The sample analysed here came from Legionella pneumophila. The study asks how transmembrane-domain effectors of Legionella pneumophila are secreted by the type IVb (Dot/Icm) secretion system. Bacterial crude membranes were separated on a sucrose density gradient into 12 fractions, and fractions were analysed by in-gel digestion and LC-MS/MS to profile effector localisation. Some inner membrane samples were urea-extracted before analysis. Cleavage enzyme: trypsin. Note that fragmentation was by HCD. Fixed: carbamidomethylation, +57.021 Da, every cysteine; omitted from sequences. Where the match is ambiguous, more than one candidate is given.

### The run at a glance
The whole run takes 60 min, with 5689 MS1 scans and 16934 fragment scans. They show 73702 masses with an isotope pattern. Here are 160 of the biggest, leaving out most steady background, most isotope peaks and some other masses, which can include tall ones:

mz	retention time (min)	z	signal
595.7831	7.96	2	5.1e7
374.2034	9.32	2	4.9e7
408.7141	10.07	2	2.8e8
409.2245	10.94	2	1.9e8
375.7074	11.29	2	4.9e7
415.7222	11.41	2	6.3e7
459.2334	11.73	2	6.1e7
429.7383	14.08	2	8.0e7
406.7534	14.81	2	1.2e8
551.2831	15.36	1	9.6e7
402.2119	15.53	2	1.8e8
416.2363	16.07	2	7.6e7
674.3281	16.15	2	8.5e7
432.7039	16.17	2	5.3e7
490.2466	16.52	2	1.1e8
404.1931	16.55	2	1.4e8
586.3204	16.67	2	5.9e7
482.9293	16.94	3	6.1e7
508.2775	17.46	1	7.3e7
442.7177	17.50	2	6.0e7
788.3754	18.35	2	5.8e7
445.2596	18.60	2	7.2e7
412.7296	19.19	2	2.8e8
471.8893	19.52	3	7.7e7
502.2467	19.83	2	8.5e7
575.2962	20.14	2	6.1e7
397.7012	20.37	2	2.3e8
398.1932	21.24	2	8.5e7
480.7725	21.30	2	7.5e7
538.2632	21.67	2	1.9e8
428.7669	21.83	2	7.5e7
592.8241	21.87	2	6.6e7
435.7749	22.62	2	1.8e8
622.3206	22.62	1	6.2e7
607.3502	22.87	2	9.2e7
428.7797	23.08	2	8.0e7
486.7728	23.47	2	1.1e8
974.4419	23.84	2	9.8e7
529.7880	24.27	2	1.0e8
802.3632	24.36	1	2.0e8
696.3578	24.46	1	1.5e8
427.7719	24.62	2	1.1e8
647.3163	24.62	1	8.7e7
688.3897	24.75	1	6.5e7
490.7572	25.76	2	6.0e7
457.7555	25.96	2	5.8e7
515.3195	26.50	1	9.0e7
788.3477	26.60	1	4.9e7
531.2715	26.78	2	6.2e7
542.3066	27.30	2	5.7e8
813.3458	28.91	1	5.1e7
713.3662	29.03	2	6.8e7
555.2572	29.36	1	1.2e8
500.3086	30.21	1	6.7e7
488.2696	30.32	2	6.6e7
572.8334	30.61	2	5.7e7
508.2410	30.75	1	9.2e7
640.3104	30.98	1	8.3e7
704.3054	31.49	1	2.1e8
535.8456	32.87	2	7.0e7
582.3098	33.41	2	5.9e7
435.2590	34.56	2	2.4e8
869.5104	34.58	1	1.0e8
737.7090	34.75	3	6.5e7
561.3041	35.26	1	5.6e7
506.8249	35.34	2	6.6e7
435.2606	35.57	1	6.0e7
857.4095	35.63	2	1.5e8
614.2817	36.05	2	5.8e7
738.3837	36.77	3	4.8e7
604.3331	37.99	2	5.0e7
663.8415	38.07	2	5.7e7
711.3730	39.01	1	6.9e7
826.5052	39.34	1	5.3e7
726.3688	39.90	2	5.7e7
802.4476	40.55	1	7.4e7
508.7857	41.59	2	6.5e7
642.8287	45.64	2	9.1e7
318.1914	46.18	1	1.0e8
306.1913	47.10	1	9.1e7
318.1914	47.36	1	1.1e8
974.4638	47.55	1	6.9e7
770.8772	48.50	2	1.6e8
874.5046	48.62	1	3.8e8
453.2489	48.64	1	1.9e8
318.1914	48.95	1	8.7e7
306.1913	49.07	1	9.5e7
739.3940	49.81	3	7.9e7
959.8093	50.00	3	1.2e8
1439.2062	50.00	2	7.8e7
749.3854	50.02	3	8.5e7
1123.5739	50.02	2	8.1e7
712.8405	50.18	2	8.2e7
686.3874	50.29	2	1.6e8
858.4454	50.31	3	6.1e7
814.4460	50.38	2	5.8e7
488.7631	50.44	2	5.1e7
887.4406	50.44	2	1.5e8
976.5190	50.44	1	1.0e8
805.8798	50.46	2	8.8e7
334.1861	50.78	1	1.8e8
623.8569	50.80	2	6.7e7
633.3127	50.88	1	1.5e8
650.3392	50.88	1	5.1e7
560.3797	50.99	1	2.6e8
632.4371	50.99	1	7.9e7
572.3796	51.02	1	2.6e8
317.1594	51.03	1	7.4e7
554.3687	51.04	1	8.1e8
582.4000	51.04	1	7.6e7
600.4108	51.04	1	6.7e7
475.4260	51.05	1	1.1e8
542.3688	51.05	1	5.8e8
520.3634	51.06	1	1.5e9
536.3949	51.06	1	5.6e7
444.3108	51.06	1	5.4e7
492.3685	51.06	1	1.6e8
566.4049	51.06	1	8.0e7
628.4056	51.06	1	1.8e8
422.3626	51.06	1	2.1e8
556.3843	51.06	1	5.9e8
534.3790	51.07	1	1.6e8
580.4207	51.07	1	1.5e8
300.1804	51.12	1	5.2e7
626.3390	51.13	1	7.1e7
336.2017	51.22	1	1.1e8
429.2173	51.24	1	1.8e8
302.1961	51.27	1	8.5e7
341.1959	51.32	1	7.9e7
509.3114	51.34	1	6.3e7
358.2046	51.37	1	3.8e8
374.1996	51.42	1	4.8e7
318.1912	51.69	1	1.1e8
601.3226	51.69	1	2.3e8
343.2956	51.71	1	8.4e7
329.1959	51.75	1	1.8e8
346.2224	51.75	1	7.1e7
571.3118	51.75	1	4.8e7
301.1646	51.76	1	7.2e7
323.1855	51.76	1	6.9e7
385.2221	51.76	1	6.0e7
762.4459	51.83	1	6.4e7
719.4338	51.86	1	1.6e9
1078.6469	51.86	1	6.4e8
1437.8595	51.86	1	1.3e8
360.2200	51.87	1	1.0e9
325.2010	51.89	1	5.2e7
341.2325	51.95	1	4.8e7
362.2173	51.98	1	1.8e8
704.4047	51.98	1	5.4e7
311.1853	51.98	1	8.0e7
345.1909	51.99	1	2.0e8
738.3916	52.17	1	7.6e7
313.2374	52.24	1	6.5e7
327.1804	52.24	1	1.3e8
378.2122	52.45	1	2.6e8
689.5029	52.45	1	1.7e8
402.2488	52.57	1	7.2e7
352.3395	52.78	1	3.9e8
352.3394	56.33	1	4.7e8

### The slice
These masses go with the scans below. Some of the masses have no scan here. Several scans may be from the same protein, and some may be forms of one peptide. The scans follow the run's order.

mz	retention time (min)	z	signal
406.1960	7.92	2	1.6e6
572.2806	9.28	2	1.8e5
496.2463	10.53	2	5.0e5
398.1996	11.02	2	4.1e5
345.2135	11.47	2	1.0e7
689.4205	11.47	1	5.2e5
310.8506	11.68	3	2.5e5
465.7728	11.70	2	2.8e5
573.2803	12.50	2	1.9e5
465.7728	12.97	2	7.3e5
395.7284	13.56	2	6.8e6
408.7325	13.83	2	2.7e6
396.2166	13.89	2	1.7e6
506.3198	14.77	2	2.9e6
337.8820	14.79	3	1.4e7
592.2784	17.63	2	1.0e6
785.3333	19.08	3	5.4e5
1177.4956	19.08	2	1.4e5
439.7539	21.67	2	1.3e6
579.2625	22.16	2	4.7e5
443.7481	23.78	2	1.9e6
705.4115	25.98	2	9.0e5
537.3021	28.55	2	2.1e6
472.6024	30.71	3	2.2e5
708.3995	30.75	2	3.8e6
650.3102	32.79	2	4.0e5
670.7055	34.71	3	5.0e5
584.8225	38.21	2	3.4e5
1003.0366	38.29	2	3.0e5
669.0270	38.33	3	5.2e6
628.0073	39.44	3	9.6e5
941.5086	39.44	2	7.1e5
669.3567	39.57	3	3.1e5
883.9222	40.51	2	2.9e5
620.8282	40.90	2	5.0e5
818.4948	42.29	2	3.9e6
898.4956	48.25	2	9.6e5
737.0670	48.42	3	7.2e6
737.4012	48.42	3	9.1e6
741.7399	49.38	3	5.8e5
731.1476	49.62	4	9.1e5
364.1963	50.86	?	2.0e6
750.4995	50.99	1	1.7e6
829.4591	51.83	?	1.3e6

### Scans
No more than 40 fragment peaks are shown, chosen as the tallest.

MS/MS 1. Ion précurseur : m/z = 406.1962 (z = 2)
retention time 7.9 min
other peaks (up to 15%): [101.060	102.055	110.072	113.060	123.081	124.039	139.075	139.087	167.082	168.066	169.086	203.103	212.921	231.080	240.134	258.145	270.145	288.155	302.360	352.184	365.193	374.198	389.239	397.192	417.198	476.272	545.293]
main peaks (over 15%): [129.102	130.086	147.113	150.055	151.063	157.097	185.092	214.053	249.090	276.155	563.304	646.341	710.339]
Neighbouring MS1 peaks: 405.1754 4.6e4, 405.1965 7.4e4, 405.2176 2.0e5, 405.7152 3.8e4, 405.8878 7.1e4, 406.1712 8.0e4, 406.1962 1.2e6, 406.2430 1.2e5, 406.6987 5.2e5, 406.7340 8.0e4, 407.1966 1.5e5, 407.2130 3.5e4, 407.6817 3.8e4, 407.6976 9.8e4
What each peak is: 147.113 y1 | 276.155 y2 | 389.239 y3 | 476.272 y4 | 563.304 y5 | 710.339 y6 | 249.090 b2 | 129.102 y1-H2O | 130.086 y1-NH3 | 258.145 y2-H2O | 545.293 y5-H2O | 646.341 y6-CH4SO | 185.092 b2-CH4SO | 231.080 b2-H2O | 374.198 parent-CH4SO^2 | 397.192 parent-H2O^2 | 270.145 internal SSL-H2O | 288.155 internal SSL | 417.198 internal SSLE | 102.055 imm. E
Best match: TM[+15.9949]SSLEK
Confidence: 0.99
Other candidates: none

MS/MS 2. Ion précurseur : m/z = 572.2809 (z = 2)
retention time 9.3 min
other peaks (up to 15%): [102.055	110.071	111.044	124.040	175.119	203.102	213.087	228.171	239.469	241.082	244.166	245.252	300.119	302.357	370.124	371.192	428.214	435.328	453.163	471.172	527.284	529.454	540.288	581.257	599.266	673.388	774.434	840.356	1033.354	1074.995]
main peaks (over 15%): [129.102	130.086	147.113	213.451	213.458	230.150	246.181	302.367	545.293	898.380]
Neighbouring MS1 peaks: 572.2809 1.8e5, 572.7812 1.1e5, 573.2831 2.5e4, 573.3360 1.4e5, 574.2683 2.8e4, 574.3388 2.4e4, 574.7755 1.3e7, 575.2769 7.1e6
What each peak is: 147.113 y1 | 246.181 y2 | 545.293 y5 | 673.388 y6 | 774.434 y7 | 241.082 b2 | 370.124 b3 | 471.172 b4 | 599.266 b5 | 898.380 b8 | 129.102 y1-H2O | 130.086 y1-NH3 | 228.171 y2-H2O | 527.284 y5-H2O | 453.163 b4-H2O | 581.257 b5-H2O | 213.087 a2 | 230.150 internal TK | 300.119 internal PSD | 428.214 internal KPSD | 102.055 imm. E
Best match: [-17.0265]-QEETKPSDVK
Confidence: 0.99
Other candidates: none

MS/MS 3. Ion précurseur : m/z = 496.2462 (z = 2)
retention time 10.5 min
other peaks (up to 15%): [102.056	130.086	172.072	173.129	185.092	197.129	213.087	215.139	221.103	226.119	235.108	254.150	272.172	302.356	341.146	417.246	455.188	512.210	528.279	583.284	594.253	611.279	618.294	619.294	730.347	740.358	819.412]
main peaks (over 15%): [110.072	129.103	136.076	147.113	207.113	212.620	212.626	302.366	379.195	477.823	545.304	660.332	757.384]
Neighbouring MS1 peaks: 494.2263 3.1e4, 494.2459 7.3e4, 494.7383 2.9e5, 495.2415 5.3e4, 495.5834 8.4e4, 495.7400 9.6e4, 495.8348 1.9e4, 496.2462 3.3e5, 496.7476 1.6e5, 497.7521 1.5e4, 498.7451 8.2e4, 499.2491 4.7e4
What each peak is: 147.113 y1 | 417.246 y4 | 545.304 y5 | 660.332 y6 | 757.384 y7 | 379.195 y7^2 | 235.108 b2 | 129.103 y1-H2O | 130.086 y1-NH3 | 528.279 y5-NH3 | 740.358 y7-NH3 | 207.113 a2 | 172.072 internal NG | 185.092 internal PD-CO | 213.087 internal PD | 341.146 internal PDQ | 455.188 internal PDQN | 512.210 internal PDQNG | 611.279 internal PDQNGV | 136.076 imm. Y
Best match: AYPDQNGVK
Confidence: 0.99
Other candidates: none

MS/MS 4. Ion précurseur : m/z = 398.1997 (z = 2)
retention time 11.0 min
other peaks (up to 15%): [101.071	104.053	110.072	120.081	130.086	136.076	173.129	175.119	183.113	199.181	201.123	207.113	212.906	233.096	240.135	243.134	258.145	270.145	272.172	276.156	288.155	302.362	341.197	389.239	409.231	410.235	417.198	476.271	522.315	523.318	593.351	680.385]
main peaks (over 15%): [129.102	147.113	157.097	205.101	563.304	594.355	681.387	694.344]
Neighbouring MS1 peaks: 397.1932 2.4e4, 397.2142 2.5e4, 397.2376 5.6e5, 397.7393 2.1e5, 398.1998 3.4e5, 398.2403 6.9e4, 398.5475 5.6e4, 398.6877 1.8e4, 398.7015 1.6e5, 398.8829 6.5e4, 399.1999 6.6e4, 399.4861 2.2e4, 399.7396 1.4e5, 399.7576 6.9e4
Relative to scan 1, the neutral mass is about 15.99 Da lighter. The peaks in common include scan 1's y1, y2, y3, y4 and y5. Moved by the same mass: that scan's b2 to 233.096, y6 to 694.344.
What each peak is: 147.113 y1 | 276.156 y2 | 389.239 y3 | 476.271 y4 | 563.304 y5 | 694.344 y6 | 233.096 b2 | 129.102 y1-H2O | 130.086 y1-NH3 | 258.145 y2-H2O | 205.101 a2 | 173.129 internal SL-CO | 183.113 internal SL-H2O | 201.123 internal SL | 243.134 internal LE | 270.145 internal SSL-H2O | 288.155 internal SSL | 417.198 internal SSLE | 104.053 imm. M
Best match: TMSSLEK
Confidence: 0.99
Other candidates: none

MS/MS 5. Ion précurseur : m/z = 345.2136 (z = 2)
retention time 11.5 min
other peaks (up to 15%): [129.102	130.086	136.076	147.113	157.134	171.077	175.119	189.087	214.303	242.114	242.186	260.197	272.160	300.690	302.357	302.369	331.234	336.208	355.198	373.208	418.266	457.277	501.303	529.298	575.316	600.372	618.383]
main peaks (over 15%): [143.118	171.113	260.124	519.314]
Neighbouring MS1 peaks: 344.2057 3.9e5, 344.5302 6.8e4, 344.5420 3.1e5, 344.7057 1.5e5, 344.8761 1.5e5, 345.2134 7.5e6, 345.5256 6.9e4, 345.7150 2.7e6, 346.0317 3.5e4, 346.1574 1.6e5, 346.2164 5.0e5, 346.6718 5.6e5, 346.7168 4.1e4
What each peak is: 147.113 y1 | 260.197 y2 | 331.234 y3 | 418.266 y4 | 519.314 y5 | 618.383 y6 | 171.113 b2 | 272.160 b3 | 129.102 y1-H2O | 130.086 y1-NH3 | 242.186 y2-H2O | 501.303 y5-H2O | 600.372 y6-H2O | 300.690 y6-H2O^2 | 143.118 a2 | 336.208 parent-H2O^2 | 171.077 internal TS-H2O | 189.087 internal TS | 242.114 internal TSA-H2O | 260.124 internal TSA | 373.208 internal TSAL
Best match: AVTSALK
Confidence: 0.98
Other candidates: none

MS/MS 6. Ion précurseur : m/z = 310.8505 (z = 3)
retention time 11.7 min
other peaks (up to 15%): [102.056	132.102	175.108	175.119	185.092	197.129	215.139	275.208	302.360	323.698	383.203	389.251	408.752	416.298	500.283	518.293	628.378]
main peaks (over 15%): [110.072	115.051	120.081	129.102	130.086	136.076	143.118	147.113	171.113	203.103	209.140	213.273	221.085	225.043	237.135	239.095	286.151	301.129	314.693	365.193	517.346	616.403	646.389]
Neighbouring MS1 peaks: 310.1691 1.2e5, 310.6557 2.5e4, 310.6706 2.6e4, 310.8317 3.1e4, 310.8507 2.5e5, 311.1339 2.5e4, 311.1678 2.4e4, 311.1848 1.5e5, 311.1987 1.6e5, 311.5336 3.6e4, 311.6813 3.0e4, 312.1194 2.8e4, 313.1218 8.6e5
What each peak is: 147.113 y1 | 416.298 y3 | 517.346 y4 | 646.389 y5 | 323.698 y5^2 | 408.752 y7^2 | 115.051 b2 | 129.102 y1-H2O | 130.086 y1-NH3 | 628.378 y5-H2O | 314.693 y5-H2O^2 | 500.283 internal ETLR | 102.056 imm. E
Best match: GGGIETLRK
Confidence: 0.99
Other candidates: none

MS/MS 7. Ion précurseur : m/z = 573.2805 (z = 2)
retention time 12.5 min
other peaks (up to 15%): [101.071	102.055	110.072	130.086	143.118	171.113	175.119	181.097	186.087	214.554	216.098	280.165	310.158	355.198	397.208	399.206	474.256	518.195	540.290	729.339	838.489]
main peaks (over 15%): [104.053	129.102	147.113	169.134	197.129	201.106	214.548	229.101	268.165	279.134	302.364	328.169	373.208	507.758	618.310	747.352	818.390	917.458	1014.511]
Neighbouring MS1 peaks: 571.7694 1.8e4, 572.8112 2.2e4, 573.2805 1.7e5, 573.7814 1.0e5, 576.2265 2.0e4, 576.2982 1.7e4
What each peak is: 147.113 y1 | 373.208 y3 | 474.256 y4 | 618.310 y6 | 747.352 y7 | 818.390 y8 | 917.458 y9 | 1014.511 y10 | 507.758 y10^2 | 229.101 b2 | 328.169 b3 | 399.206 b4 | 129.102 y1-H2O | 130.086 y1-NH3 | 355.198 y3-H2O | 729.339 y7-H2O | 310.158 b3-H2O | 201.106 a2 | 143.118 internal VA-CO | 169.134 internal PV-CO | 171.113 internal VA | 197.129 internal PV | 268.165 internal PVA | 397.208 internal PVAE | 102.055 imm. E | 104.053 imm. M
Best match: MPVAEGSTPEK
Confidence: 0.99
Other candidates: none

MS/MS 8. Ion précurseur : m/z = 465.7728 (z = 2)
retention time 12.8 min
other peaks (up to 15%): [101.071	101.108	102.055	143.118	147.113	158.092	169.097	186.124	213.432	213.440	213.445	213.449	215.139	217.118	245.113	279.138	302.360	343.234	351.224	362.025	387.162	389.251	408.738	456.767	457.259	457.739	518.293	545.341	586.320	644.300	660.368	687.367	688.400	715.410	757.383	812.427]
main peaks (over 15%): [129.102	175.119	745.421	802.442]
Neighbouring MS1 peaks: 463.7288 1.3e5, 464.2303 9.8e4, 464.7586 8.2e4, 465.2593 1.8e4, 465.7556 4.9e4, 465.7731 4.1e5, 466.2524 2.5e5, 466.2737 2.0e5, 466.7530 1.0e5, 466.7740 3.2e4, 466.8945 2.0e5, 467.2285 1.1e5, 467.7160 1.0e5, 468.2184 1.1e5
What each peak is: 175.119 y1 | 389.251 y3 | 518.293 y4 | 688.400 y6 | 745.421 y7 | 802.442 y8 | 186.124 b2 | 158.092 y1-NH3 | 169.097 b2-NH3 | 101.108 a1 | 456.767 parent-H2O^2 | 457.259 parent-NH3^2 | 215.139 internal TL | 102.055 imm. E
Best match: KGGGIETLR
Confidence: 0.99
Other candidates: none

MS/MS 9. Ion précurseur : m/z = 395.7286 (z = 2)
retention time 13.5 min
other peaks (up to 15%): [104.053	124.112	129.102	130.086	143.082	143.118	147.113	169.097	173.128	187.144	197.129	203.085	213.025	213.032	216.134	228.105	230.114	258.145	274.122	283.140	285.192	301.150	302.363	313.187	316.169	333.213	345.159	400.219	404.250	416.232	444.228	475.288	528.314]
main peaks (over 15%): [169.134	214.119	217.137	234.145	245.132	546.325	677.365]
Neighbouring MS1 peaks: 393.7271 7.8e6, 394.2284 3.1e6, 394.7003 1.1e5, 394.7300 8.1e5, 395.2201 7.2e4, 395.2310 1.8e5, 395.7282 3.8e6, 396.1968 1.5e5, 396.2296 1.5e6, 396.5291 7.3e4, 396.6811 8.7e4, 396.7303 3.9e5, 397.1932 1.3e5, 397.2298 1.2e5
What each peak is: 147.113 y1 | 234.145 y2 | 333.213 y3 | 404.250 y4 | 475.288 y5 | 546.325 y6 | 677.365 y7 | 245.132 b2 | 316.169 b3 | 129.102 y1-H2O | 130.086 y1-NH3 | 216.134 y2-H2O | 528.314 y6-H2O | 217.137 a2 | 143.082 internal AA | 203.085 internal MA | 214.119 internal AAA | 258.145 internal AVS | 274.122 internal MAA | 313.187 internal AAAV | 345.159 internal MAAA | 104.053 imm. M
Best match: LMAAAVSK
Confidence: 0.99
Other candidates: none

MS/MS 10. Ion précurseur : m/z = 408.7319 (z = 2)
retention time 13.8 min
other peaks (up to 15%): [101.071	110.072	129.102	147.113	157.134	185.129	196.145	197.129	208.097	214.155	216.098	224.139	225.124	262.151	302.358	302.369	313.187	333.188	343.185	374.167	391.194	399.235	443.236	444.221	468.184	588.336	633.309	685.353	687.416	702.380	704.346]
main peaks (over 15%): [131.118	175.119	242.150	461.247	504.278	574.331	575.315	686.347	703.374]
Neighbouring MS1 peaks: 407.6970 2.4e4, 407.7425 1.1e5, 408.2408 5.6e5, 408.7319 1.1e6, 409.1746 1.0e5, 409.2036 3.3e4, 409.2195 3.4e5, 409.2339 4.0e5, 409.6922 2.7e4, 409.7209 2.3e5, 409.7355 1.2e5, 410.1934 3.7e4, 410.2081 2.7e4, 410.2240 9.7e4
What each peak is: 175.119 y1 | 391.194 y3 | 504.278 y4 | 575.315 y5 | 703.374 y6 | 242.150 b2 | 313.187 b3 | 374.167 y3-NH3 | 686.347 y6-NH3 | 343.185 y6-H2O^2 | 224.139 b2-H2O | 225.124 b2-NH3 | 214.155 a2 | 157.134 internal AL-CO | 185.129 internal AL | 101.071 imm. Q
Best match: LQALSER
Confidence: 0.90
Other candidates: none

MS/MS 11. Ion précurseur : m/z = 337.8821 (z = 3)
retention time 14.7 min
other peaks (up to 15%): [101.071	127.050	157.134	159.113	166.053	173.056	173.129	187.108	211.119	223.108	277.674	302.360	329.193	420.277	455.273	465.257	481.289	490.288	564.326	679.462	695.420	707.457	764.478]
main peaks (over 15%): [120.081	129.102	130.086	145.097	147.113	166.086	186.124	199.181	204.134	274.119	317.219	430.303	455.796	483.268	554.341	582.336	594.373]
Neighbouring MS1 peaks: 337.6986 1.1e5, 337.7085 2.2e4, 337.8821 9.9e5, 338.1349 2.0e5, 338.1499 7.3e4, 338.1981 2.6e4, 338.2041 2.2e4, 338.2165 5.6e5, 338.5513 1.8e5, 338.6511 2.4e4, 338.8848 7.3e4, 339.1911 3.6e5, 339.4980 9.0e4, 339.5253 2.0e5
What each peak is: 147.113 y1 | 204.134 y2 | 317.219 y3 | 159.113 y3^2 | 430.303 y4 | 420.277 y8^2 | 455.796 y9^2 | 329.193 b3 | 483.268 b5 | 582.336 b6 | 695.420 b7 | 129.102 y1-H2O | 130.086 y1-NH3 | 186.124 y2-H2O | 187.108 y2-NH3 | 465.257 b5-H2O | 564.326 b6-H2O | 145.097 a2 | 455.273 a5 | 554.341 a6
Best match: TARPGVIIGK
Confidence: 0.99
Other candidates: none

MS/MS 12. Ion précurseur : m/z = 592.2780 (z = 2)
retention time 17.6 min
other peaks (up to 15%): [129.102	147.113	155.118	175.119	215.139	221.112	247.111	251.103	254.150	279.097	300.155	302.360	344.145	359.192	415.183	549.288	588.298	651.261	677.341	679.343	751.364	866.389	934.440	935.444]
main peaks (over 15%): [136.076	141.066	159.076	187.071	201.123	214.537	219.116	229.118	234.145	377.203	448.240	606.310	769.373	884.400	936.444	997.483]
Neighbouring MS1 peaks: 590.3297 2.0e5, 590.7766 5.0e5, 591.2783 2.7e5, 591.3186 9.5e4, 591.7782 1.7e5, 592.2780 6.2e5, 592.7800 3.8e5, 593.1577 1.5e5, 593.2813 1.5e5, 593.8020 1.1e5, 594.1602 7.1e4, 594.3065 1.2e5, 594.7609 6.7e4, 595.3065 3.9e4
What each peak is: 147.113 y1 | 234.145 y2 | 377.203 y3 | 448.240 y4 | 549.288 y5 | 606.310 y6 | 769.373 y7 | 884.400 y8 | 997.483 y9 | 187.071 b2 | 300.155 b3 | 415.183 b4 | 129.102 y1-H2O | 359.192 y3-H2O | 588.298 y6-H2O | 751.364 y7-H2O | 866.389 y8-H2O | 159.076 a2 | 201.123 internal DI-CO | 229.118 internal DI | 251.103 internal DY-CO | 279.097 internal DY | 344.145 internal DID | 136.076 imm. Y
Best match: ADIDYGTAE[+14.0157]SK
Confidence: 0.90
Other candidates: none

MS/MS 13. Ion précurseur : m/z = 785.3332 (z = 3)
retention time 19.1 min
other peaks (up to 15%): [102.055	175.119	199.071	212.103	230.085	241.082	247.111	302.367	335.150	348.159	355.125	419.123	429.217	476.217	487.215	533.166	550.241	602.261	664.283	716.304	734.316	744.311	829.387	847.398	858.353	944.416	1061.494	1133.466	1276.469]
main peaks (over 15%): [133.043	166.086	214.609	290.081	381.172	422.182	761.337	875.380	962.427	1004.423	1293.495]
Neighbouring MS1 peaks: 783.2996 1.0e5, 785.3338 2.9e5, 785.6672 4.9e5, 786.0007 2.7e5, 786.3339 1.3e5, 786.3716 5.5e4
What each peak is: 175.119 y1 | 335.150 y2 | 422.182 y3 | 550.241 y4 | 664.283 y5 | 761.337 y6 | 381.172 y6^2 | 875.380 y7 | 1004.423 y8 | 1133.466 y9 | 1293.495 y10 | 247.111 b2 | 348.159 b3 | 476.217 b5 | 734.316 b9 | 847.398 b10 | 962.427 b11 | 1061.494 b12 | 744.311 y6-NH3 | 858.353 y7-NH3 | 1276.469 y10-NH3 | 602.261 b7-H2O | 716.304 b9-H2O | 829.387 b10-H2O | 944.416 b11-H2O | 212.103 internal NP | 290.081 internal CE | 419.123 internal CEE | 533.166 internal CEEN | 102.055 imm. E | 133.043 imm. C(cam)
Best match: VM[+15.9949]TGAGSGGIDVCEENPNQSCR
Confidence: 0.99
Other candidates: none

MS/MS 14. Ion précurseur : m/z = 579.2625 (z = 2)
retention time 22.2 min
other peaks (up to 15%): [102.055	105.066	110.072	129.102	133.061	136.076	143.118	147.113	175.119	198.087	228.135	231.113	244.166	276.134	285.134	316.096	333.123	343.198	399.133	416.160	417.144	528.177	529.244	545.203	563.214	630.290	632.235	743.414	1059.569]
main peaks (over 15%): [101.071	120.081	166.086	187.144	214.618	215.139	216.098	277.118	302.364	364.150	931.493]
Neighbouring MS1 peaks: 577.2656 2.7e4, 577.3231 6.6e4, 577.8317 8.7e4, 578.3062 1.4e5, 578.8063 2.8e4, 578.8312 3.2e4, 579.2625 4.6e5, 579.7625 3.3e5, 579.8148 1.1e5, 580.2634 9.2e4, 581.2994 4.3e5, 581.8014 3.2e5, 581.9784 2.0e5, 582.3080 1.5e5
What each peak is: 166.086 y1 | 215.139 b2 | 343.198 b3 | 276.134 y2-H2O | 277.118 y2-NH3 | 364.150 y3-NH3 | 529.244 b5-H2O | 630.290 b6-H2O | 187.144 a2 | 198.087 internal SQ-H2O | 216.098 internal SQ | 333.123 internal QGM[+15.9949] | 101.071 imm. Q | 102.055 imm. E | 120.081 imm. F
Best match: TIQGM[+15.9949]TESQF
Confidence: 0.65
Other candidates: something else (prob. 0.35)

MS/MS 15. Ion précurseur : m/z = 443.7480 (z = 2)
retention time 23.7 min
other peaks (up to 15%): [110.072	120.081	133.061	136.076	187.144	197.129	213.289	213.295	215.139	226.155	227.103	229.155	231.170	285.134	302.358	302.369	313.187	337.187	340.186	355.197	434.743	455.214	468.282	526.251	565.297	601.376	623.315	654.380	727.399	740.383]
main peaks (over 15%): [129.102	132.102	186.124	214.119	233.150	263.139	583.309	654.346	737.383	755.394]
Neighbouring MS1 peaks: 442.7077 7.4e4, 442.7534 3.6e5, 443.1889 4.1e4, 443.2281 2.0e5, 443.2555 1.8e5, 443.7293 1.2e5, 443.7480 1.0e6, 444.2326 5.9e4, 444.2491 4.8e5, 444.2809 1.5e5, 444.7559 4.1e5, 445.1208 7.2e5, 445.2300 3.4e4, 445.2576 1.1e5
What each peak is: 132.102 y1 | 233.150 y2 | 226.155 b2 | 355.197 b3 | 468.282 b4 | 583.309 b5 | 654.346 b6 | 755.394 b7 | 215.139 y2-H2O | 740.383 y7-H2O | 337.187 b3-H2O | 565.297 b5-H2O | 737.383 b7-H2O | 727.399 a7 | 434.743 parent-H2O^2 | 227.103 internal PE | 340.186 internal PEL | 455.214 internal PELD | 526.251 internal PELDA
Best match: KPELDATL
Confidence: 0.99
Other candidates: none

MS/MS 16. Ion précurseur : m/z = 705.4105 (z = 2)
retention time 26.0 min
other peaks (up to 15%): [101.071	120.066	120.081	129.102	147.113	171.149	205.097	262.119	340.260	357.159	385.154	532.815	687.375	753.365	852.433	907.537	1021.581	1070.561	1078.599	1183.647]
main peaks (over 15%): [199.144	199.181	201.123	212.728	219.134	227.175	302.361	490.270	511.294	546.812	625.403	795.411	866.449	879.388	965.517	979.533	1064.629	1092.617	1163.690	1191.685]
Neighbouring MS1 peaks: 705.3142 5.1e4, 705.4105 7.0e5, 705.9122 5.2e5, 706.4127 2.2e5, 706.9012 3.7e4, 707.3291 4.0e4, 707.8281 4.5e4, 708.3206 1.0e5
What each peak is: 120.066 y1 | 219.134 y2 | 1070.561 y10 | 1183.647 y11 | 227.175 b2 | 340.260 b3 | 625.403 b5 | 907.537 b8 | 1021.581 b9 | 511.294 b9^2 | 1092.617 b10 | 546.812 b10^2 | 1191.685 b11 | 201.123 y2-H2O | 199.181 a2 | 1064.629 a10 | 1163.690 a11 | 171.149 internal VV-CO | 199.144 internal VV
Best match: ILIERPANNAVVT
Confidence: 0.99
Other candidates: none

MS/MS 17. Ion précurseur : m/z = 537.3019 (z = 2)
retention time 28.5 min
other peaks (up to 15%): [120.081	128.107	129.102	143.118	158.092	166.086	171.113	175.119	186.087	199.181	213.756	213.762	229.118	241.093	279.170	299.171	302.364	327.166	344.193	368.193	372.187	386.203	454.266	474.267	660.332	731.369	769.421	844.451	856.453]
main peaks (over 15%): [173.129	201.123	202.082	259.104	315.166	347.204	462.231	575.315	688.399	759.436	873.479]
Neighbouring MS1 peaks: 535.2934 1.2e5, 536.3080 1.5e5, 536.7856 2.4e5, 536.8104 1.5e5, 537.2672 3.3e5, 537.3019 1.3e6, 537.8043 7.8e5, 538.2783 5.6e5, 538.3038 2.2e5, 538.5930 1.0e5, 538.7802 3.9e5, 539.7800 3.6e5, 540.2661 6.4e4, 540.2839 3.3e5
What each peak is: 175.119 y1 | 347.204 y3 | 462.231 y4 | 575.315 y5 | 688.399 y6 | 759.436 y7 | 873.479 y8 | 201.123 b2 | 315.166 b3 | 386.203 b4 | 158.092 y1-NH3 | 856.453 y8-NH3 | 368.193 b4-H2O | 173.129 a2 | 186.087 internal NA | 229.118 internal ID | 299.171 internal INA
Best match: SINALIDTAR
Confidence: 0.99
Other candidates: none

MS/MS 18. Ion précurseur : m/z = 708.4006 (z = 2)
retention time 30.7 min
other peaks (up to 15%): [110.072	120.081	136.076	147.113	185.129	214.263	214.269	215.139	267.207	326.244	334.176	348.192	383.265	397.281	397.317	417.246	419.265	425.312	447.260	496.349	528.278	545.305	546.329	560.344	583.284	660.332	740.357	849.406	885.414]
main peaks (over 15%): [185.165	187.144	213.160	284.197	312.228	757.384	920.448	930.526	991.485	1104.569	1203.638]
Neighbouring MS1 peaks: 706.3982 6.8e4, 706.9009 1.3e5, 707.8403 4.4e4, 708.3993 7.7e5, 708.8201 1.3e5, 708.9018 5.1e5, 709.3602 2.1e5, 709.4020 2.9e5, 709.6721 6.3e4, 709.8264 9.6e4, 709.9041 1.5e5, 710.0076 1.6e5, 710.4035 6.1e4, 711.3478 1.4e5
Relative to scan 3, the neutral mass is about 424.31 Da heavier. Recurring here: scan 3's y1, y4, y5, y6 and y7.
What each peak is: 147.113 y1 | 417.246 y4 | 545.305 y5 | 660.332 y6 | 757.384 y7 | 920.448 y8 | 991.485 y9 | 1104.569 y10 | 1203.638 y11 | 213.160 b2 | 312.228 b3 | 425.312 b4 | 496.349 b5 | 528.278 y5-NH3 | 740.357 y7-NH3 | 185.165 a2 | 397.317 a4 | 185.129 internal LA | 284.197 internal VLA | 326.244 internal IVL | 348.192 internal LAY | 397.281 internal IVLA | 447.260 internal VLAY | 136.076 imm. Y
Best match: VIVLAYPDQNGVK
Confidence: 0.99
Other candidates: none

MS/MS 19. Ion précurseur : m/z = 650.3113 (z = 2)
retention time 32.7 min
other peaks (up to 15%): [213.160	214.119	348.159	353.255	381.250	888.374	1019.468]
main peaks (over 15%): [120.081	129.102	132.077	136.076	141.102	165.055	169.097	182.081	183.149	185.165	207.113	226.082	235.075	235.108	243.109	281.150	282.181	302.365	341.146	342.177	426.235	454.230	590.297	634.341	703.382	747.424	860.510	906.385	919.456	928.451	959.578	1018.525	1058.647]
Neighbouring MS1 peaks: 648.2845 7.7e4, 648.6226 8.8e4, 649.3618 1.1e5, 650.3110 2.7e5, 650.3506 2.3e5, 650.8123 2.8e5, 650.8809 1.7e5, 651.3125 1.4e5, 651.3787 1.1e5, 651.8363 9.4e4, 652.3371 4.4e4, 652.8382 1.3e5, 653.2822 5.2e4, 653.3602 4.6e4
What each peak is: 182.081 y1 | 281.150 y2 | 235.108 b2 | 906.385 b8 | 1019.468 b9 | 888.374 b8-H2O | 207.113 a2 | 341.146 internal PEN | 454.230 internal PENI | 136.076 imm. Y
Best match: AYTETPENIVY
Confidence: 0.80
Other candidates: something else (prob. 0.20)

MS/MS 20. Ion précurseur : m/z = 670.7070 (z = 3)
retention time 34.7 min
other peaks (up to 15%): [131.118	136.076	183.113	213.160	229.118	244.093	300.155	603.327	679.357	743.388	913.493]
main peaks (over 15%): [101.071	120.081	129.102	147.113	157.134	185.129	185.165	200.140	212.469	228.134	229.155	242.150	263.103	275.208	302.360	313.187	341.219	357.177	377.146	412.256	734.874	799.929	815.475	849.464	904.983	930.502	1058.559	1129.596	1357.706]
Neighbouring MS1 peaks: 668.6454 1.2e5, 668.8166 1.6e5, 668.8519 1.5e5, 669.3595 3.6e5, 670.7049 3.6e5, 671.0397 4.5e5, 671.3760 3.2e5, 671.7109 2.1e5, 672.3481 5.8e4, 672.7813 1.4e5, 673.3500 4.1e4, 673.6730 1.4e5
What each peak is: 147.113 y1 | 275.208 y2 | 815.475 y7 | 930.502 y8 | 1058.559 y9 | 1129.596 y10 | 1357.706 y12 | 679.357 y12^2 | 743.388 y13^2 | 799.929 y14^2 | 849.464 y15^2 | 913.493 y16^2 | 185.129 b2 | 313.187 b3 | 412.256 b4 | 129.102 y1-H2O | 734.874 y13-NH3^2 | 904.983 y16-NH3^2 | 157.134 a2 | 185.165 internal VL-CO | 200.140 internal QV-CO | 213.160 internal VL | 228.134 internal QV | 229.118 internal DL | 242.150 internal LQ | 244.093 internal QD | 300.155 internal DLA | 341.219 internal LQV | 357.177 internal LQD | 101.071 imm. Q
Best match: ALQVLQDLAQDNQNAIKK
Confidence: 0.99
Other candidates: none

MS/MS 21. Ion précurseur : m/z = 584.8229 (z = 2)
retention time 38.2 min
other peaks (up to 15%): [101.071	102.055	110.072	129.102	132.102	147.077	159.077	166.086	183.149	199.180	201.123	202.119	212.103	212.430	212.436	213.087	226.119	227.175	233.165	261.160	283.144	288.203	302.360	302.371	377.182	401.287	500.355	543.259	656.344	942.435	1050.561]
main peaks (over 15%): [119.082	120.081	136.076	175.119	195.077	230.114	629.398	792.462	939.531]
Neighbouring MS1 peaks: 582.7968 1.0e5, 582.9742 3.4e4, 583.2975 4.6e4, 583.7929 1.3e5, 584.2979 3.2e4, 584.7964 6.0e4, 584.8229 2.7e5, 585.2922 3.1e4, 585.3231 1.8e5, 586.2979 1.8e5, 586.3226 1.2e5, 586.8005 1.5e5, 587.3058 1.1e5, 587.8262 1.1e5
What each peak is: 175.119 y1 | 288.203 y2 | 401.287 y3 | 500.355 y4 | 629.398 y5 | 792.462 y6 | 939.531 y7 | 230.114 b2 | 377.182 b3 | 1050.561 y8-NH3 | 212.103 b2-H2O | 213.087 b2-NH3 | 202.119 a2 | 199.180 internal IL-CO | 227.175 internal IL | 101.071 imm. Q | 102.055 imm. E | 120.081 imm. F | 136.076 imm. Y
Best match: TQFYEVILR
Confidence: 0.99
Other candidates: none

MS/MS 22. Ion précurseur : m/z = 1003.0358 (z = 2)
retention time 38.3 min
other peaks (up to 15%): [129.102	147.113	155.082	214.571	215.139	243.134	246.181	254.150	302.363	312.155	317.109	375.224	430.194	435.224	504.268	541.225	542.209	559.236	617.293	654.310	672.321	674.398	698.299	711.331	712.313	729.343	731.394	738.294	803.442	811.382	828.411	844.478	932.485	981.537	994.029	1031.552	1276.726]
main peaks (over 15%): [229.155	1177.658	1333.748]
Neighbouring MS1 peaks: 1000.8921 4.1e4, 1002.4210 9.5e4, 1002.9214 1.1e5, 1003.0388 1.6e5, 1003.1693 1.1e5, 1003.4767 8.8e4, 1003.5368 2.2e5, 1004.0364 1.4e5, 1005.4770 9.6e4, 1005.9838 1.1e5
What each peak is: 147.113 y1 | 246.181 y2 | 375.224 y3 | 504.268 y4 | 731.394 y6 | 844.478 y7 | 981.537 y8 | 1177.658 y10 | 1276.726 y11 | 1333.748 y12 | 243.134 b2 | 559.236 b5 | 672.321 b6 | 729.343 b7 | 828.411 b8 | 129.102 y1-H2O | 229.155 y2-NH3 | 312.155 b3-H2O | 541.225 b5-H2O | 542.209 b5-NH3 | 654.310 b6-H2O | 711.331 b7-H2O | 712.313 b7-NH3 | 811.382 b8-NH3 | 215.139 a2 | 994.029 parent-H2O^2 | 254.150 internal GVP | 317.109 internal SDN | 430.194 internal ISDN | 674.398 internal PVHLNI
Best match: EISDNLGVPVHLNIEEVK
Confidence: 0.99
Other candidates: none

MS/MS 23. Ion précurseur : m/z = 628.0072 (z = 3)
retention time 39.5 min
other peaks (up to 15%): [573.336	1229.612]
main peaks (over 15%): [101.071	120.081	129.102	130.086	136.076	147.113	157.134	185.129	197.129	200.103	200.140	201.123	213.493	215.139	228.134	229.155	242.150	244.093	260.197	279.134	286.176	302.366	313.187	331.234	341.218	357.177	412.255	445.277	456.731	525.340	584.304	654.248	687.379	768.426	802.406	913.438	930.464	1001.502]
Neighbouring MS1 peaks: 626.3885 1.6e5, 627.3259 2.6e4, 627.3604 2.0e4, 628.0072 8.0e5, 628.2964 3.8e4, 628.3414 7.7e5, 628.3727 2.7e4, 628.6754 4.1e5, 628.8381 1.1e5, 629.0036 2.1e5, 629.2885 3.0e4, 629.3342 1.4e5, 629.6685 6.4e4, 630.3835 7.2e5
Against scan 20, the neutral mass is about 128.10 Da lighter. Recurring here: scan 20's b2, b3, b4 and y1. Moved by the same mass: scan 20's y7 to 687.379 (y6 here), y8 to 802.406 (y7 here), y9 to 930.464 (y8 here), y10 to 1001.502 (y9 here), y12 to 1229.612 (y11 here).
What each peak is: 147.113 y1 | 260.197 y2 | 331.234 y3 | 445.277 y4 | 573.336 y5 | 687.379 y6 | 802.406 y7 | 930.464 y8 | 1001.502 y9 | 1229.612 y11 | 185.129 b2 | 313.187 b3 | 412.255 b4 | 525.340 b5 | 768.426 b7 | 129.102 y1-H2O | 130.086 y1-NH3 | 913.438 y8-NH3 | 456.731 y8-H2O^2 | 157.134 a2 | 200.103 internal AQ | 200.140 internal QV-CO | 228.134 internal QV | 242.150 internal LQ | 244.093 internal QD | 341.218 internal LQV | 357.177 internal LQD | 101.071 imm. Q
Best match: ALQVLQDLAQDNQNAIK
Confidence: 0.99
Other candidates: none

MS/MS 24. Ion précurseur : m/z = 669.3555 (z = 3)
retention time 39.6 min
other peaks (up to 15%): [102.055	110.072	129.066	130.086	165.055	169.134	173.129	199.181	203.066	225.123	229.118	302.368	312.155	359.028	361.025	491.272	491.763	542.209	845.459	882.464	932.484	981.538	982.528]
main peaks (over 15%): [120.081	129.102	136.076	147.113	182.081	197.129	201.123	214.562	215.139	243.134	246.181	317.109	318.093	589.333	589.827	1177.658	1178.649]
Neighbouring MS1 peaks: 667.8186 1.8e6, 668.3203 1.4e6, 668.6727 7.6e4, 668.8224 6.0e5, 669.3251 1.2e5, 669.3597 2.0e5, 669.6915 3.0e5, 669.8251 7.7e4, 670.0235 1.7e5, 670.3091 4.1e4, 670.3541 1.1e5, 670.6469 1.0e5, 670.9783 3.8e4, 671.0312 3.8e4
What each peak is: 147.113 y1 | 246.181 y2 | 981.538 y8 | 491.272 y8^2 | 1177.658 y10 | 589.333 y10^2 | 882.464 y16^2 | 243.134 b2 | 129.102 y1-H2O | 130.086 y1-NH3 | 225.123 b2-H2O | 312.155 b3-H2O | 542.209 b5-H2O | 102.055 a1 | 215.139 a2 | 169.134 internal VP-CO | 173.129 internal IS-CO | 197.129 internal VP | 201.123 internal IS | 203.066 internal SD | 229.118 internal N[+0.9840]L | 318.093 internal SDN[+0.9840] | 110.072 imm. H
Best match: EISDN[+0.9840]LGVPVHLNIEEVK
Confidence: 0.45
Other candidates: EISDNLGVPVHLN[+0.9840]IEEVK (prob. 0.40); something else (prob. 0.15)

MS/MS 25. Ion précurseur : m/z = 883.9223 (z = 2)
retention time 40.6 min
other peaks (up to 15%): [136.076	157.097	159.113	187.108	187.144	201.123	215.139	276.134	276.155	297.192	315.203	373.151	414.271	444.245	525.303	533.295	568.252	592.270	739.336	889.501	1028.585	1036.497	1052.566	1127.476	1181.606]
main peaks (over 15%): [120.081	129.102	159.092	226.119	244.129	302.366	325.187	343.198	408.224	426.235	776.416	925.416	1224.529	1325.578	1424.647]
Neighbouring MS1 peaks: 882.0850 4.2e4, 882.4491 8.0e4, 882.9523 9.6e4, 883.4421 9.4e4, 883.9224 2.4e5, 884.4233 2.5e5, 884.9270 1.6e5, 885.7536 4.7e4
What each peak is: 592.270 y6 | 739.336 y7 | 925.416 y8 | 1127.476 y10 | 1224.529 y11 | 1325.578 y12 | 1424.647 y13 | 157.097 b2 | 244.129 b3 | 343.198 b4 | 226.119 b3-H2O | 325.187 b4-H2O | 525.303 b6-H2O | 129.102 a2 | 315.203 a4 | 159.113 internal VS-CO | 187.108 internal VS | 201.123 internal VT | 120.081 imm. F | 159.092 imm. W
Best match: GVSVVTPSDWFSSGEGR
Confidence: 0.99
Other candidates: none

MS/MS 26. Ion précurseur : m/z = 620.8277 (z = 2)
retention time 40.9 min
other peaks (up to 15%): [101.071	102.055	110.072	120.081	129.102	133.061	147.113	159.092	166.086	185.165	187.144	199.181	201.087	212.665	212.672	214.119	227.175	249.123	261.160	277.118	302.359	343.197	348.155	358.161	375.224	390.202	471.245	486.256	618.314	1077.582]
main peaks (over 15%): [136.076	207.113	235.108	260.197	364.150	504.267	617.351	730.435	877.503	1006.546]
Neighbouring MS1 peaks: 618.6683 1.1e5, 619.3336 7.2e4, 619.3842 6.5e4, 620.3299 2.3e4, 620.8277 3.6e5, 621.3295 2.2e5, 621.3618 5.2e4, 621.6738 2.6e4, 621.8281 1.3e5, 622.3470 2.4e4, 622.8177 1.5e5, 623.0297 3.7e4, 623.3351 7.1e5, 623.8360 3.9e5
What each peak is: 147.113 y1 | 260.197 y2 | 375.224 y3 | 504.267 y4 | 617.351 y5 | 730.435 y6 | 877.503 y7 | 1006.546 y8 | 1077.582 y9 | 235.108 b2 | 364.150 b3 | 129.102 y1-H2O | 486.256 y4-H2O | 207.113 a2 | 199.181 internal LI-CO | 201.087 internal AE | 227.175 internal LI | 249.123 internal EF-CO | 261.160 internal FL | 277.118 internal EF | 348.155 internal AEF | 358.161 internal IQ[+0.9840]D | 390.202 internal EFL | 471.245 internal LIQ[+0.9840]D | 102.055 imm. E | 120.081 imm. F | 136.076 imm. Y
Best match: YAEFLIQ[+0.9840]DIK
Confidence: 0.99
Other candidates: none

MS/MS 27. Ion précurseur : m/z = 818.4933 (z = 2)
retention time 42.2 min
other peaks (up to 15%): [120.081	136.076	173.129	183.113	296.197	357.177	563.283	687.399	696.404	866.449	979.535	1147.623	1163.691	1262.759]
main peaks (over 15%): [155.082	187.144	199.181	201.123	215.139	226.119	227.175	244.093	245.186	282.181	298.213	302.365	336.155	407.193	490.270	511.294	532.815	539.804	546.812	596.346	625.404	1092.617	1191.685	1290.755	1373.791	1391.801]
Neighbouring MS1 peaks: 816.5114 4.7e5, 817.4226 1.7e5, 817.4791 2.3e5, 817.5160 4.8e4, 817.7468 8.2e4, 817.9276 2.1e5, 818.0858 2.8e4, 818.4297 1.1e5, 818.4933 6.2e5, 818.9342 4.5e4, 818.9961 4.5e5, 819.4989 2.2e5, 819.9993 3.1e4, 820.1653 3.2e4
Against scan 16, the neutral mass is about 226.17 Da heavier. The peaks in common include scan 16's b2, b5, b9^2, b10, b10^2 and b11.
What each peak is: 245.186 y2 | 227.175 b2 | 625.404 b5 | 511.294 b9^2 | 1092.617 b10 | 546.812 b10^2 | 1191.685 b11 | 596.346 b11^2 | 1290.755 b12 | 1391.801 b13 | 696.404 b13^2 | 1373.791 b13-H2O | 687.399 b13-H2O^2 | 199.181 a2 | 1163.691 a11 | 1262.759 a12 | 173.129 internal VT-CO | 183.113 internal VT-H2O | 187.144 internal TI-CO | 201.123 internal VT | 215.139 internal TI
Best match: ILIERPANNAVVTIL
Confidence: 0.99
Other candidates: none

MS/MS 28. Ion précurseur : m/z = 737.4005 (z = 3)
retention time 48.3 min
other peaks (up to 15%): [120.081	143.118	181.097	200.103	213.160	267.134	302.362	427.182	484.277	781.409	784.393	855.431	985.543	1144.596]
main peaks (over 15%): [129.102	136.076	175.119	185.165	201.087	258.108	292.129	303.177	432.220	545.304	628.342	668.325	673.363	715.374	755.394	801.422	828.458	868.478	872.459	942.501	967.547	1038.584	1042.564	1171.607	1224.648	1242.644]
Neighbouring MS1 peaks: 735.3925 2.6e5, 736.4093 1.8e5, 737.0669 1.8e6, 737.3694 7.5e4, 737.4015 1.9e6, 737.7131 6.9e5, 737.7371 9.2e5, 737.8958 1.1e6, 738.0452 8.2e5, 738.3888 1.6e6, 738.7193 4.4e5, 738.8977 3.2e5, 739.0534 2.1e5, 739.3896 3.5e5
What each peak is: 175.119 y1 | 303.177 y2 | 432.220 y3 | 545.304 y4 | 673.363 y5 | 801.422 y6 | 872.459 y7 | 985.543 y8 | 1042.564 y9 | 1171.607 y10 | 1242.644 y11 | 755.394 b7 | 868.478 b8 | 967.547 b9 | 484.277 b9^2 | 1038.584 b10 | 1224.648 b12 | 784.393 y6-NH3 | 855.431 y7-NH3 | 185.165 internal LV-CO | 200.103 internal AQ | 201.087 internal AE | 213.160 internal LV | 258.108 internal EQ
Best match: KPELDATLVAEGIAQQLEQR selected as M+1
Confidence: 0.99
Other candidates: none

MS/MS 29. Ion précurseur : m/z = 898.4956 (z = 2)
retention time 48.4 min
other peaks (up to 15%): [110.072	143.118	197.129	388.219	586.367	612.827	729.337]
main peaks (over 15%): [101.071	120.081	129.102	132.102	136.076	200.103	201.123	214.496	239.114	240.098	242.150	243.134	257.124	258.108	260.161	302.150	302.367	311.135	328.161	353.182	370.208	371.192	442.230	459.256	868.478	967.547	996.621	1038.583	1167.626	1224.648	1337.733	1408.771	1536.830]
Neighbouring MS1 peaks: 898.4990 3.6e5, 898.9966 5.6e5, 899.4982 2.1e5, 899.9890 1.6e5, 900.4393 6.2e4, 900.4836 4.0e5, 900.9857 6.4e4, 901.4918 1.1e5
What each peak is: 132.102 y1 | 260.161 y2 | 388.219 y3 | 459.256 y4 | 868.478 b8 | 967.547 b9 | 1038.583 b10 | 1167.626 b11 | 1224.648 b12 | 612.827 b12^2 | 1337.733 b13 | 1408.771 b14 | 1536.830 b15 | 242.150 y2-H2O | 243.134 y2-NH3 | 370.208 y3-H2O | 371.192 y3-NH3 | 442.230 y4-NH3 | 200.103 internal AQ | 240.098 internal AEG-H2O | 257.124 internal QQ | 258.108 internal AEG | 328.161 internal AQQ | 101.071 imm. Q
Best match: KPELDATLVAEGIAQQL
Confidence: 0.99
Other candidates: none

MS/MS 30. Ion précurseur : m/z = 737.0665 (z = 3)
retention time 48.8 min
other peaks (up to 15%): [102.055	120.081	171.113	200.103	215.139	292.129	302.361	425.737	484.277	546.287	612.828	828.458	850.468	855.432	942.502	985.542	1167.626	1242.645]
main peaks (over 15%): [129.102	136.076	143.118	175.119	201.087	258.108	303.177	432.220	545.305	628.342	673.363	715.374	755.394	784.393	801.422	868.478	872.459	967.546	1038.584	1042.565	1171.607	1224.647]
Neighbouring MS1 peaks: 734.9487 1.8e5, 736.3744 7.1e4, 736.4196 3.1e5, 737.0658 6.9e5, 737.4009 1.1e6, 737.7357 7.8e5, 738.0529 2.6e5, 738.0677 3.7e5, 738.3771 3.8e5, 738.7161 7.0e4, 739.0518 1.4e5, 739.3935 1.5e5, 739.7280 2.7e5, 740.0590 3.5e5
Relative to scan 29, the neutral mass is about 413.20 Da heavier. Shared peaks include scan 29's b8, b9, b10, b11, b12 and b12^2. Shifted by that mass: that scan's y1 to 545.305 (y4 here), y2 to 673.363 (y5 here), y3 to 801.422 (y6 here), y4 to 872.459 (y7 here).
What each peak is: 175.119 y1 | 303.177 y2 | 432.220 y3 | 545.305 y4 | 673.363 y5 | 801.422 y6 | 872.459 y7 | 985.542 y8 | 1042.565 y9 | 1171.607 y10 | 1242.645 y11 | 755.394 b7 | 868.478 b8 | 967.546 b9 | 484.277 b9^2 | 1038.584 b10 | 1167.626 b11 | 1224.647 b12 | 612.828 b12^2 | 784.393 y6-NH3 | 855.432 y7-NH3 | 850.468 b8-H2O | 425.737 b8-H2O^2 | 143.118 internal VA-CO | 171.113 internal VA | 200.103 internal AQ | 201.087 internal AE | 215.139 internal TL | 258.108 internal EQ | 102.055 imm. E
Best match: KPELDATLVAEGIAQQLEQR
Confidence: 0.99
Other candidates: none
Likely interfering peptide: YQATFTELITTNISPEIGGR [z=3] - 292.129 b2 | 628.342 y6 | 715.374 y7 | 828.458 y8 | 942.502 y9

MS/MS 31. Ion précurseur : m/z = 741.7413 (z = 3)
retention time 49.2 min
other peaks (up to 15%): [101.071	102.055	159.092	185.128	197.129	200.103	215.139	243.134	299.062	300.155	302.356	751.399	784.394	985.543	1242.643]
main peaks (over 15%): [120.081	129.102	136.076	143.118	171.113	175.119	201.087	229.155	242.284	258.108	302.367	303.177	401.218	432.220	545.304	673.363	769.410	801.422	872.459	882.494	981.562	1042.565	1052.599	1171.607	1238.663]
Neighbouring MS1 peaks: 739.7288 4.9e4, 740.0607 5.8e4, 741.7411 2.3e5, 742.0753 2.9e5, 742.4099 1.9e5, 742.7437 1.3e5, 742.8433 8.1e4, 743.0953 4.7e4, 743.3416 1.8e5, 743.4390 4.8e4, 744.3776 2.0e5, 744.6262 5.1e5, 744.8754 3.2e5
Compared with scan 30, the neutral mass is about 14.02 Da heavier. The peaks in common include scan 30's y4, y5, y6, y7, y8, y9, y10 and y11. Shifted by that mass: that scan's b7 to 769.410, b8 to 882.494, b9 to 981.562, b10 to 1052.599, b12 to 1238.663.
What each peak is: 175.119 y1 | 303.177 y2 | 432.220 y3 | 545.304 y4 | 673.363 y5 | 801.422 y6 | 401.218 y6^2 | 872.459 y7 | 985.543 y8 | 1042.565 y9 | 1171.607 y10 | 1242.643 y11 | 769.410 b7 | 882.494 b8 | 981.562 b9 | 1052.599 b10 | 1238.663 b12 | 784.394 y6-NH3 | 751.399 b7-H2O | 143.118 internal VA-CO | 171.113 internal VA | 185.128 internal IA | 197.129 internal TL-H2O | 200.103 internal AQ | 201.087 internal AE | 215.139 internal TL | 243.134 internal LE | 258.108 internal EQ | 300.155 internal LDA | 101.071 imm. Q | 102.055 imm. E
Best match: KPE[+14.0157]LDATLVAEGIAQQLEQR
Confidence: 0.75
Other candidates: KPELD[+14.0157]ATLVAEGIAQQLEQR (prob. 0.10); something else (prob. 0.15)

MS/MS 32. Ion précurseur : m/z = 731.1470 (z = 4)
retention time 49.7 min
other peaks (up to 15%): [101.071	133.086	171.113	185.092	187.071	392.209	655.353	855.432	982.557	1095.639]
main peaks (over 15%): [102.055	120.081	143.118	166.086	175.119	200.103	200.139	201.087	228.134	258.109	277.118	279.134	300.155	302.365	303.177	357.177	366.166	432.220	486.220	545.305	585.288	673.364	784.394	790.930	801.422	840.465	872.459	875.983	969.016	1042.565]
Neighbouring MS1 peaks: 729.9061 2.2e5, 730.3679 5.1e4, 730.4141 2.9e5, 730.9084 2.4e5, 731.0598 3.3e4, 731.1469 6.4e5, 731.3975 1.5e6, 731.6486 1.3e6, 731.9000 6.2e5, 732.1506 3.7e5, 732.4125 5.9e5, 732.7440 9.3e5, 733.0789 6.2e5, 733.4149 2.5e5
Against scan 30, the neutral mass is about 712.38 Da heavier. Shared peaks include that scan's y1, y2, y3, y4, y5, y6, y7 and y9. Shifted by that mass, divided by the ion's charge: that scan's b9^2 to 840.465 (b15^2 here), b12^2 to 969.016 (b18^2 here).
What each peak is: 175.119 y1 | 303.177 y2 | 432.220 y3 | 545.305 y4 | 673.364 y5 | 801.422 y6 | 872.459 y7 | 1042.565 y9 | 228.134 b2 | 357.177 b3 | 486.220 b4 | 585.288 b5 | 790.930 b14^2 | 840.465 b15^2 | 875.983 b16^2 | 969.016 b18^2 | 655.353 y5-H2O | 784.394 y6-NH3 | 392.209 y6-H2O^2 | 855.432 y7-NH3 | 200.139 a2 | 143.118 internal VA-CO | 171.113 internal VA | 187.071 internal DA | 200.103 internal AQ | 201.087 internal AE | 258.109 internal EQ | 300.155 internal LDA | 101.071 imm. Q | 102.055 imm. E
Best match: NIEEVKKPELDATLVAEGIAQQLEQR
Confidence: 0.99
Other candidates: none

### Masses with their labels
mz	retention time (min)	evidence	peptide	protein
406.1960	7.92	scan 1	TM[+15.9949]SSLEK	Enhanced entry protein EnhA (A0A0C9NYS4)
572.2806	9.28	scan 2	[-17.0265]-QEETKPSDVK	Lpg2874 family Dot/Icm T4SS effector (A0A2S6EUH9)
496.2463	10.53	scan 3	AYPDQNGVK	Enhanced entry protein EnhA (A0A0C9NYS4)
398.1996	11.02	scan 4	TMSSLEK	Enhanced entry protein EnhA (A0A0C9NYS4)
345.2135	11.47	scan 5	AVTSALK	rpsC
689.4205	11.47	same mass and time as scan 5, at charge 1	AVTSALK	rpsC
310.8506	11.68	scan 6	GGGIETLRK	rpsC
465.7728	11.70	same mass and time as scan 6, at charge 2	GGGIETLRK	rpsC
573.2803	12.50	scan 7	MPVAEGSTPEK	Cytochrome c4 (A0AAN5T1E8)
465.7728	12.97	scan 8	KGGGIETLR	rpsC
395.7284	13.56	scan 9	LMAAAVSK	rpsC
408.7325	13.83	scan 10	LQALSER	Lpg2874 family Dot/Icm T4SS effector (A0A2S6EUH9)
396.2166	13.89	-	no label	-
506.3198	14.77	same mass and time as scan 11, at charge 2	TARPGVIIGK	rpsC
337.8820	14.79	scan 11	TARPGVIIGK	rpsC
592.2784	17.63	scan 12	ADIDYGTAE[+14.0157]SK	rpsC
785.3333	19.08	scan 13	VM[+15.9949]TGAGSGGIDVCEENPNQSCR	Enhanced entry protein EnhA (A0A0C9NYS4)
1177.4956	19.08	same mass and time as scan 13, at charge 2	VM[+15.9949]TGAGSGGIDVCEENPNQSCR	Enhanced entry protein EnhA (A0A0C9NYS4)
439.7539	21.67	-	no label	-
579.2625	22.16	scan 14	TIQGM[+15.9949]TESQF (uncertain)	Lpg2874 family Dot/Icm T4SS effector (A0A2S6EUH9), if the peptide is right
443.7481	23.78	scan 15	KPELDATL	rpsC
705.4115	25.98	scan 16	ILIERPANNAVVT	rpsC
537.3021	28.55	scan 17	SINALIDTAR	Lpg2874 family Dot/Icm T4SS effector (A0A2S6EUH9)
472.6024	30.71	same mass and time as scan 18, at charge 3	VIVLAYPDQNGVK	Enhanced entry protein EnhA (A0A0C9NYS4)
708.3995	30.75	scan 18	VIVLAYPDQNGVK	Enhanced entry protein EnhA (A0A0C9NYS4)
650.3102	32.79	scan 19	AYTETPENIVY (uncertain)	Lpg2874 family Dot/Icm T4SS effector (A0A2S6EUH9), if the peptide is right
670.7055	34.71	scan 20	ALQVLQDLAQDNQNAIKK	Lpg2874 family Dot/Icm T4SS effector (A0A2S6EUH9)
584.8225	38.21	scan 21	TQFYEVILR	dotZ
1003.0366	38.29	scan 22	EISDNLGVPVHLNIEEVK	rpsC
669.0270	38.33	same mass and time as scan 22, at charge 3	EISDNLGVPVHLNIEEVK	rpsC
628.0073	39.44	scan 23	ALQVLQDLAQDNQNAIK	Lpg2874 family Dot/Icm T4SS effector (A0A2S6EUH9)
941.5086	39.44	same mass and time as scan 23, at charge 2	ALQVLQDLAQDNQNAIK	Lpg2874 family Dot/Icm T4SS effector (A0A2S6EUH9)
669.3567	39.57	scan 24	EISDN[+0.9840]LGVPVHLNIEEVK (site uncertain)	rpsC
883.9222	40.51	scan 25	GVSVVTPSDWFSSGEGR	Lpg2874 family Dot/Icm T4SS effector (A0A2S6EUH9)
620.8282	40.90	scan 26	YAEFLIQ[+0.9840]DIK	rpsC
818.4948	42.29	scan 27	ILIERPANNAVVTIL	rpsC
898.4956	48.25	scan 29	KPELDATLVAEGIAQQL	rpsC
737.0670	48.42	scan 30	KPELDATLVAEGIAQQLEQR	rpsC
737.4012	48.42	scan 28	KPELDATLVAEGIAQQLEQR selected as M+1	rpsC
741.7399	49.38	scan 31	KPE[+14.0157]LDATLVAEGIAQQLEQR (site uncertain)	rpsC
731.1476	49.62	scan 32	NIEEVKKPELDATLVAEGIAQQLEQR	rpsC
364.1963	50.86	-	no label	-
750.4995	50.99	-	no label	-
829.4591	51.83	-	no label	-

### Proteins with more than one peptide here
- Scans 1, 3, 4, 13 and 18: 4 peptides of Enhanced entry protein EnhA (C3928_04245, A0A0C9NYS4). These scans cover residues 81-102 and 182-201 of its 203 residues.
- Scans 2, 10, 17, 20, 23 and 25: 6 peptides of Lpg2874 family Dot/Icm T4SS effector (C3928_15220, A0A2S6EUH9). These scans cover residues 66-75, 167-173, 187-204, 217-233 and 265-274 of its 294 residues. Scans 14 and 19 may belong here too.
- Scans 5, 6, 8, 9, 11, 12, 15, 16, 22, 24, 26, 27, 28, 29, 30, 31 and 32: 14 peptides of Small ribosomal subunit protein uS3 (rpsC, Q5ZYN7). These scans cover residues 28-37, 46-126, 136-142 and 179-189 of its 218 residues.